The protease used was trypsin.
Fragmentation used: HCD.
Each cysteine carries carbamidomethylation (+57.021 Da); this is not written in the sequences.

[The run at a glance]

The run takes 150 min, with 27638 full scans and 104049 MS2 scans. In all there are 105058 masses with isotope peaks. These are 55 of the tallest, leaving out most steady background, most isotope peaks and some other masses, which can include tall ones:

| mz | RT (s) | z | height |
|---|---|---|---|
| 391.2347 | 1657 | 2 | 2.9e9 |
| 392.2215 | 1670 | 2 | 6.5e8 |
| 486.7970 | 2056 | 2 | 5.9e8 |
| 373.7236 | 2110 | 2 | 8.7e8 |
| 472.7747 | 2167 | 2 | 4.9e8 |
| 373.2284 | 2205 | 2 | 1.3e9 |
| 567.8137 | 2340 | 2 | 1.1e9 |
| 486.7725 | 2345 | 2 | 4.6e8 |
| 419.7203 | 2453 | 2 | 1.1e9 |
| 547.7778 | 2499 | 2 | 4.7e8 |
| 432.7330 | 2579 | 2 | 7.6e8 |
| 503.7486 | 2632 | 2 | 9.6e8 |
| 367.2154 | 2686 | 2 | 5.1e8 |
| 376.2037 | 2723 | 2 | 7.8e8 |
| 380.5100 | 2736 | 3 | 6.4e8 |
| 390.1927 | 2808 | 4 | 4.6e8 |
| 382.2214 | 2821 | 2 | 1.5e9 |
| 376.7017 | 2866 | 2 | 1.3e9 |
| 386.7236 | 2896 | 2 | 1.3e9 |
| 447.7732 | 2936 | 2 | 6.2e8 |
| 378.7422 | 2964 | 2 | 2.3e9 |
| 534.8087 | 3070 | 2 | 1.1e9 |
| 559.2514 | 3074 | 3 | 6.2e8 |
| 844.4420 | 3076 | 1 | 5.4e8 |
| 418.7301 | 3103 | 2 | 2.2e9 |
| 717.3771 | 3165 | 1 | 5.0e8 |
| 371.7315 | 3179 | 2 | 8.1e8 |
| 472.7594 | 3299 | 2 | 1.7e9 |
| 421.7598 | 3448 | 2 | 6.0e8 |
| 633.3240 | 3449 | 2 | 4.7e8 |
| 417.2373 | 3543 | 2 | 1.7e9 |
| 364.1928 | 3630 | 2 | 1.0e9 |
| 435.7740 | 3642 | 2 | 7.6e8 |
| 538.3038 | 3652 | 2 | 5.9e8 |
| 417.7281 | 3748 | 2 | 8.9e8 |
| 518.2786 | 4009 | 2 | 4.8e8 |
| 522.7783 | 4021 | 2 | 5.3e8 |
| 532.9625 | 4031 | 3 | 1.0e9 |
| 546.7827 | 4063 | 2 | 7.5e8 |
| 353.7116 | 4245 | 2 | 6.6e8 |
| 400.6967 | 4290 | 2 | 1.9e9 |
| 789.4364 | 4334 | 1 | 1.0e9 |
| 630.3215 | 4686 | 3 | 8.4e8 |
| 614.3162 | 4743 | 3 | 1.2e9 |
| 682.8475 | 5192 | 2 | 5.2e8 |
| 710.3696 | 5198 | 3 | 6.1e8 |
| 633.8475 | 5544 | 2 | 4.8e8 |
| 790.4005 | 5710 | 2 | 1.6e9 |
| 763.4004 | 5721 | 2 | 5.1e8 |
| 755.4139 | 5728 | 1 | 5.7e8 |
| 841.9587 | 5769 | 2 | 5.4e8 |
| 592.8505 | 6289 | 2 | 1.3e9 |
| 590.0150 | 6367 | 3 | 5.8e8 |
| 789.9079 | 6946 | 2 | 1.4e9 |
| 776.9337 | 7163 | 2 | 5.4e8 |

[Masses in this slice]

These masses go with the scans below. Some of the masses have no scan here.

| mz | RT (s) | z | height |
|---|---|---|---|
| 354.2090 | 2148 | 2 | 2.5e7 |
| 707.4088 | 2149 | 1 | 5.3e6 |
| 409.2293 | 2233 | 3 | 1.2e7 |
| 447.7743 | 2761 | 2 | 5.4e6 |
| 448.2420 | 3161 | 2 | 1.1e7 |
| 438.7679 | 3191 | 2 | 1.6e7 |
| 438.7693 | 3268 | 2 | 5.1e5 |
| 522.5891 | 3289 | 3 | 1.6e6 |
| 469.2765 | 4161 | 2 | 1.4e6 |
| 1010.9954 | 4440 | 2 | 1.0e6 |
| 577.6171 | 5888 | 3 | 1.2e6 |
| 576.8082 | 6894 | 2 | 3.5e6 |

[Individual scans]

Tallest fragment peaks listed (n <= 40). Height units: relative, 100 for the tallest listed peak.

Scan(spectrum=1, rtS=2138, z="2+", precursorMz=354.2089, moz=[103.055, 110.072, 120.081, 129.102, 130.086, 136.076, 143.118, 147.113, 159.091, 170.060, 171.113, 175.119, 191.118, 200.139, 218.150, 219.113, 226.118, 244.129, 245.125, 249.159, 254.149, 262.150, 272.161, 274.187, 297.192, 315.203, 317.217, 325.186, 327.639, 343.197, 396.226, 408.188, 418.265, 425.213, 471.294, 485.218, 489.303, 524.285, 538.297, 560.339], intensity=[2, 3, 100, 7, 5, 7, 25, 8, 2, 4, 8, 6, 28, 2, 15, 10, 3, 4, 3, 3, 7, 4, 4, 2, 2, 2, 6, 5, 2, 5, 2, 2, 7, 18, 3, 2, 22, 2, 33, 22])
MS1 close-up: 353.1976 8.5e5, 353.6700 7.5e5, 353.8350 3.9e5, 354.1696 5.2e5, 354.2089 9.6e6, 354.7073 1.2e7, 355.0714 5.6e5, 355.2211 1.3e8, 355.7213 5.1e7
Sequence: FAATVAK [99%]
Peak annotations: 147.113: y1+, 218.150: y2+, 317.217: y3+, 418.265: y4+, 489.303: y5+, 560.339: y6+, 219.113: b2+, 129.102: y1-H2O+, 130.086: y1-NH3+, 200.139: y2-H2O+, 471.294: y5-H2O+, 272.161: y6-NH3++, 191.118: a2+, 143.118: internal VA-CO, 171.113: internal VA, 226.118: internal AAT-H2O, 244.129: internal AAT, 343.197: internal AATV, 120.081: imm(F)

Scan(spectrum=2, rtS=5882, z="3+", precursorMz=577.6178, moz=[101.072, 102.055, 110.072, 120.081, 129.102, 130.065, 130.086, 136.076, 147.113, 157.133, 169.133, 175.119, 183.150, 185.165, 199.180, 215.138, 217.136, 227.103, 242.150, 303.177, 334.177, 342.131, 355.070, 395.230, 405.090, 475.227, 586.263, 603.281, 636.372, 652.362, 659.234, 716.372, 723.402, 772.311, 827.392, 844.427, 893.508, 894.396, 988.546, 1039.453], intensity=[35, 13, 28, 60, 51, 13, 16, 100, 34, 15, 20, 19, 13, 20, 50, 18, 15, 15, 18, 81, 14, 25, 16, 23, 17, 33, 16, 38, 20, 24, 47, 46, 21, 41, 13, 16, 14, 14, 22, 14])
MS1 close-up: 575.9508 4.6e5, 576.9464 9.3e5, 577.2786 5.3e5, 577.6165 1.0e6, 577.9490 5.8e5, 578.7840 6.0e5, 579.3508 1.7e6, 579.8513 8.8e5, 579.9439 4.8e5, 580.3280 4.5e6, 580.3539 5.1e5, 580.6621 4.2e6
Sequence: DPEMGEIIQLQGDQR isolated at M+2 [99%]
Peak annotations: 175.119: y1+, 303.177: y2+, 475.227: y4+, 603.281: y5+, 716.372: y6+, 844.427: y7+, 342.131: b3+, 659.234: b6+, 772.311: b7+, 586.263: y5-NH3+, 827.392: y7-NH3+, 101.072: imm(Q), 102.055: imm(E)

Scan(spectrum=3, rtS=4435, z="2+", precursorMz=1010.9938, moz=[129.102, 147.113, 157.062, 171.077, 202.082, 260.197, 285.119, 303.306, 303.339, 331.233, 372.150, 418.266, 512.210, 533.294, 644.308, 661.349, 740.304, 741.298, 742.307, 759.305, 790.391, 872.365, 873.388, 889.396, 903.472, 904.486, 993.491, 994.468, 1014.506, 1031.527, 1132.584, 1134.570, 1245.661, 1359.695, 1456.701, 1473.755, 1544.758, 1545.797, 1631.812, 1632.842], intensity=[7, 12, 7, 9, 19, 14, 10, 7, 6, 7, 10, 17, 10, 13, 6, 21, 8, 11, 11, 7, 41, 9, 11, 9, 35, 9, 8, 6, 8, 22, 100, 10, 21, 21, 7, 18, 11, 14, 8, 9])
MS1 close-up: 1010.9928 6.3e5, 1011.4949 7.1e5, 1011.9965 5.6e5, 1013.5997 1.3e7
Sequence: NSTSSANNITQIEQDSAIK [99%]
Peak annotations: 147.113: y1+, 260.197: y2+, 331.233: y3+, 418.266: y4+, 533.294: y5+, 661.349: y6+, 790.391: y7+, 903.472: y8+, 1031.527: y9+, 1132.584: y10+, 1245.661: y11+, 1359.695: y12+, 1473.755: y13+, 1631.812: y15+, 202.082: b2+, 889.396: b9+, 129.102: y1-H2O+, 1014.506: y9-NH3+, 1456.701: y13-NH3+, 285.119: b3-H2O+, 372.150: b4-H2O+, 872.365: b9-NH3+

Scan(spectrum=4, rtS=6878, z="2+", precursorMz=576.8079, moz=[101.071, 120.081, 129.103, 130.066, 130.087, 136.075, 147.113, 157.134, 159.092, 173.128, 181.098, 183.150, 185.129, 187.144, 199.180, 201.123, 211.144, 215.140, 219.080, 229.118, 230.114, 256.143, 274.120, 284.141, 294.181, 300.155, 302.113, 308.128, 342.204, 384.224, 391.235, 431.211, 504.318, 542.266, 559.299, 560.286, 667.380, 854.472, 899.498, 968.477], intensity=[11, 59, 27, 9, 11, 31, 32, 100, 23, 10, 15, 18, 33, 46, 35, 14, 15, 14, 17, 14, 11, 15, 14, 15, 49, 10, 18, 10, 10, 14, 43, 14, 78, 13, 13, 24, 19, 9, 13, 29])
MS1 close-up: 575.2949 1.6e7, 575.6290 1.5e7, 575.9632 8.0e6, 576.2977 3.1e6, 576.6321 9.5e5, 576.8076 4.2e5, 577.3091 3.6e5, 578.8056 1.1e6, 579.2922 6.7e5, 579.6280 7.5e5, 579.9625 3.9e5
Sequence: ALDWYPIFK [99%]
Peak annotations: 147.113: y1+, 294.181: y2+, 504.318: y4+, 667.380: y5+, 968.477: y7+, 185.129: b2+, 300.155: b3+, 129.103: y1-H2O+, 130.087: y1-NH3+, 157.134: a2+, 183.150: internal PI-CO, 201.123: internal LD-CO, 211.144: internal PI, 229.118: internal LD, 274.120: internal DW-CO, 302.113: internal DW, 560.286: internal WYPI, 120.081: imm(F), 136.075: imm(Y), 159.092: imm(W)

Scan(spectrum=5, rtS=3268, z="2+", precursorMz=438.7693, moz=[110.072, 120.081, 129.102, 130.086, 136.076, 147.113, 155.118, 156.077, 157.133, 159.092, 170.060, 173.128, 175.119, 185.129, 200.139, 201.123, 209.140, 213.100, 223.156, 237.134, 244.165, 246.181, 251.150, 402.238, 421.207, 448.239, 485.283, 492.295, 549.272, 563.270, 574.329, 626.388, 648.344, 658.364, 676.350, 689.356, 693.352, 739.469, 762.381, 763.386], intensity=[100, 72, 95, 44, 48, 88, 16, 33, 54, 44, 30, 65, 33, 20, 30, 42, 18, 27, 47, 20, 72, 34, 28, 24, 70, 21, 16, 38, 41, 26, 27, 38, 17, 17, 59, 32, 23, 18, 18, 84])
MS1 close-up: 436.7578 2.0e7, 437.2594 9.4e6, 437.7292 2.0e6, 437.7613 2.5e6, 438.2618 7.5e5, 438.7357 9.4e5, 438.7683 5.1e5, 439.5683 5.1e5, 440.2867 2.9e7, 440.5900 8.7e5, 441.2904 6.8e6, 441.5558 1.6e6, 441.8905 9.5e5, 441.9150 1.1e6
Sequence: HIIID(-h2o)GVK [85%]; anything else [15%]
Peak annotations: 147.113: y1+, 246.181: y2+, 626.388: y6+, 739.469: y7+, 251.150: b2+, 574.329: b5+, 129.102: y1-H2O+, 130.086: y1-NH3+, 223.156: a2+, 110.072: imm(H)

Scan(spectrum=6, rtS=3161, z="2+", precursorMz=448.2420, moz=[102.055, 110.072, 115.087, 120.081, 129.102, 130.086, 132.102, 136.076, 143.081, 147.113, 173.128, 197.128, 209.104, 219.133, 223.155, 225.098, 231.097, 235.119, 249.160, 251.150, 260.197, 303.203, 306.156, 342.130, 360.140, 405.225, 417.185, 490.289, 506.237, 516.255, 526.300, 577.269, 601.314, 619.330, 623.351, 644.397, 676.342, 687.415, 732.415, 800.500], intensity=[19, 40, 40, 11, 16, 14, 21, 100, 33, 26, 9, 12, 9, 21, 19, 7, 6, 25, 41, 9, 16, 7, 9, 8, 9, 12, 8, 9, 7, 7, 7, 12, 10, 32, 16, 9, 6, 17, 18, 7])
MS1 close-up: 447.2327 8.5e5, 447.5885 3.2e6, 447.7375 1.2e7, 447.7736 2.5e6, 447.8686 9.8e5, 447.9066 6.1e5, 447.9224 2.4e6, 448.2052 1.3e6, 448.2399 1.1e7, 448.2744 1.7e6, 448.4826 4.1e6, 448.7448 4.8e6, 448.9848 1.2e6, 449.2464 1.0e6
Sequence: YLETEIK [99%]
Peak annotations: 147.113: y1+, 260.197: y2+, 490.289: y4+, 619.330: y5+, 732.415: y6+, 129.102: y1-H2O+, 130.086: y1-NH3+, 601.314: y5-H2O+, 249.160: a2+, 342.130: internal ETE-H2O, 360.140: internal ETE, 102.055: imm(E), 136.076: imm(Y)

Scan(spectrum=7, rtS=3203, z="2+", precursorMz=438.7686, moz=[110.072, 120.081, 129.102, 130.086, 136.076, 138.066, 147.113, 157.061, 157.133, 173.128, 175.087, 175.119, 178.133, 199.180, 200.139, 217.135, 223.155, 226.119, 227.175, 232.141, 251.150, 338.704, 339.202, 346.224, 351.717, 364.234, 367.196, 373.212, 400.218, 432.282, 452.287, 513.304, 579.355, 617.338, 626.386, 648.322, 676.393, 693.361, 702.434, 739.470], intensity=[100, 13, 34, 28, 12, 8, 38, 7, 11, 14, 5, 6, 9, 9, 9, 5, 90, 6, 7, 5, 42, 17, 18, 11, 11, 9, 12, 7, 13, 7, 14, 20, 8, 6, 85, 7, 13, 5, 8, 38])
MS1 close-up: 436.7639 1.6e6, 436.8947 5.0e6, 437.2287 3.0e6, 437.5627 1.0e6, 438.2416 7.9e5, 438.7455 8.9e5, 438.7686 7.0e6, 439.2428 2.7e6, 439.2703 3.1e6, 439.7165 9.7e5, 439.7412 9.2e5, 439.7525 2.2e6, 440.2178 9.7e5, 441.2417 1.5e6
Same precursor as scan 5. Recurring here: scan 5's b2+, y1+, y6+ and y7+.
Sequence: HIIID(-h2o)GVK [85%]; anything else [15%]
Peak annotations: 147.113: y1+, 400.218: y4+, 513.304: y5+, 626.386: y6+, 739.470: y7+, 251.150: b2+, 364.234: b3+, 129.102: y1-H2O+, 130.086: y1-NH3+, 346.224: b3-H2O+, 223.155: a2+, 199.180: internal II-CO, 227.175: internal II, 367.196: internal ID(-h2o)GV, 110.072: imm(H)

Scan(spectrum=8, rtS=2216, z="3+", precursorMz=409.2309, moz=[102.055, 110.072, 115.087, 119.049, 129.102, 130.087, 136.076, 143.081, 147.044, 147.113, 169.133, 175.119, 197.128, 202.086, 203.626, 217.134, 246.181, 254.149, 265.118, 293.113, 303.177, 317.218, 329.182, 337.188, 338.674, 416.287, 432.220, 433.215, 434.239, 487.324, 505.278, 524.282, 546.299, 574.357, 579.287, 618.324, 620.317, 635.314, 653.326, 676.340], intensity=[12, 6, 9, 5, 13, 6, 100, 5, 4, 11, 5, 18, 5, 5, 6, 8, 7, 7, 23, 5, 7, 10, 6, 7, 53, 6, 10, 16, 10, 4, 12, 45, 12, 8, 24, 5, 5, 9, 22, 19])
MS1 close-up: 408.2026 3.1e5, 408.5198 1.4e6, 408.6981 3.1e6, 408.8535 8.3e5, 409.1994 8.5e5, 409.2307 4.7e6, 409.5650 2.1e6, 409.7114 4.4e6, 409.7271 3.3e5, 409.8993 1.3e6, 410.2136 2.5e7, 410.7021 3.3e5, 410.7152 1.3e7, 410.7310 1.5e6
Sequence: EKPPAESAVAVK [99%]
Peak annotations: 147.113: y1+, 246.181: y2+, 317.218: y3+, 416.287: y4+, 487.324: y5+, 574.357: y6+, 129.102: y1-H2O+, 130.087: y1-NH3+, 337.188: b3-H2O+, 434.239: b4-H2O+, 505.278: b5-H2O+, 102.055: a1+

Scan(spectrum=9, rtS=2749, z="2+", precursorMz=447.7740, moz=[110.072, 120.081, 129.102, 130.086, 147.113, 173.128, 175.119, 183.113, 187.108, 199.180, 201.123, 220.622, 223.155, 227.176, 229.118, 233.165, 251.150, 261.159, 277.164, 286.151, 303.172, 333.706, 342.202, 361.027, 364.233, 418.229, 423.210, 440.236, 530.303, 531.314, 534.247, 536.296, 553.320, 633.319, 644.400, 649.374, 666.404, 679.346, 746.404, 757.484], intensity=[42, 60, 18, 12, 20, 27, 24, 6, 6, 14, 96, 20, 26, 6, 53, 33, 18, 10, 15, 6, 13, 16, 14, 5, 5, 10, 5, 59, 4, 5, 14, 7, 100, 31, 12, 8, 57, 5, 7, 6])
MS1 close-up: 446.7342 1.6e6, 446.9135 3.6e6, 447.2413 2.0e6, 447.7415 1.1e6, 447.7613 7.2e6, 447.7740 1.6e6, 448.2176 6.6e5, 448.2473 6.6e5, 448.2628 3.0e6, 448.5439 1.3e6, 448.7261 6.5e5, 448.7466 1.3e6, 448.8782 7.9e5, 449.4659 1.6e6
Relative to scan 5, the neutral mass is about 18.01 Da heavier. Shared peaks include that scan's b2+ and y1+. Moved by the same mass: scan 5's y6+ to 644.400, y7+ to 757.484.
Sequence: HIIIDGVK [99%]
Peak annotations: 147.113: y1+, 418.229: y4+, 531.314: y5+, 644.400: y6+, 757.484: y7+, 251.150: b2+, 364.233: b3+, 649.374: b6+, 129.102: y1-H2O+, 130.086: y1-NH3+, 223.155: a2+, 110.072: imm(H)

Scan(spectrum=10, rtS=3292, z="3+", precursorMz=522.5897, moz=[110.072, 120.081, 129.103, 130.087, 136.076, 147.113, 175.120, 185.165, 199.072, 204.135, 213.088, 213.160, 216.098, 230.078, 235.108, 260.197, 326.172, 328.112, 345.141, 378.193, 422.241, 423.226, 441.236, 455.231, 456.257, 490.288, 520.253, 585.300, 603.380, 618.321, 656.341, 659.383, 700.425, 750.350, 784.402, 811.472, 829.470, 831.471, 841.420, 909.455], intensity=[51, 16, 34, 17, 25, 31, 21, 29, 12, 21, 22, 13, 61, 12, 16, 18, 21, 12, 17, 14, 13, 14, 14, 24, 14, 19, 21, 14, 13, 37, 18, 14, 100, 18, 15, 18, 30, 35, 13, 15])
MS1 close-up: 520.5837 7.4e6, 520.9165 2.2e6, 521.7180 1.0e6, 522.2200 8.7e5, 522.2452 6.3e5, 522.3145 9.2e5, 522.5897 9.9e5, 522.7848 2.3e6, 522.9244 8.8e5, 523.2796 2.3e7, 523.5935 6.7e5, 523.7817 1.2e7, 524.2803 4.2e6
Sequence: DFGHSIPGHGGITDR [90%]
Peak annotations: 175.120: y1+, 618.321: y6+, 378.193: y7++, 909.455: y9+, 455.231: y9++, 235.108: a2+, 110.072: imm(H), 120.081: imm(F)

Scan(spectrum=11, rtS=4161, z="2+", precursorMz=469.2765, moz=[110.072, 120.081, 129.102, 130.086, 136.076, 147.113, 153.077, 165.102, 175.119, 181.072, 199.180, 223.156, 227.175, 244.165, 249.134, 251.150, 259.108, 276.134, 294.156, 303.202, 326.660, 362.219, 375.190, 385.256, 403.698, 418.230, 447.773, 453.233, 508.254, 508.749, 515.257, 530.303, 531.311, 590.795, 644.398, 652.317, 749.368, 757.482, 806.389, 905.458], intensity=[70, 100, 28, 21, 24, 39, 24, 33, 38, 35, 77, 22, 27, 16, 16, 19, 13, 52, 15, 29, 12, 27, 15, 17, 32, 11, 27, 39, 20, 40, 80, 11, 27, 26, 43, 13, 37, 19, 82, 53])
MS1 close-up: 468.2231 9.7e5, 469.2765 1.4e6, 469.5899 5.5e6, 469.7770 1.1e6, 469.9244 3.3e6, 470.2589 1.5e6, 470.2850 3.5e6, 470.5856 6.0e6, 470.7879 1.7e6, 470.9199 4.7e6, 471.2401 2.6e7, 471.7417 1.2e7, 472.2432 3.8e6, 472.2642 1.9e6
Relative to scan 9, the neutral mass is about 43.00 Da heavier. The peaks in common include scan 9's y1+, y4+, y5+, y6+ and y7+. Moved by the same mass: scan 9's b2+ to 294.156.
Sequence: (carb)-HIIIDGVK [90%]
Peak annotations: 147.113: y1+, 303.202: y3+, 418.230: y4+, 531.311: y5+, 644.398: y6+, 757.482: y7+, 181.072: b1+, 294.156: b2+, 129.102: y1-H2O+, 130.086: y1-NH3+, 153.077: a1+, 110.072: imm(H)

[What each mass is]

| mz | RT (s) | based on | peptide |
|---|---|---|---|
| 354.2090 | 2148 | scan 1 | FAATVAK |
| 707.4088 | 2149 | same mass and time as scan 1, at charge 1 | FAATVAK |
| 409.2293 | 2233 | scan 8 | EKPPAESAVAVK |
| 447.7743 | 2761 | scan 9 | HIIIDGVK |
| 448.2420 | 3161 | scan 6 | YLETEIK |
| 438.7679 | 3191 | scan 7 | HIIID(-h2o)GVK |
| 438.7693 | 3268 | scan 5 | HIIID(-h2o)GVK |
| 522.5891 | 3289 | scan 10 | DFGHSIPGHGGITDR |
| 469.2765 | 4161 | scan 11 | (carb)-HIIIDGVK |
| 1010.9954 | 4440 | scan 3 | NSTSSANNITQIEQDSAIK |
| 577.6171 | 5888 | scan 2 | DPEMGEIIQLQGDQR isolated at M+2 |
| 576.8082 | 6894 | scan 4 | ALDWYPIFK |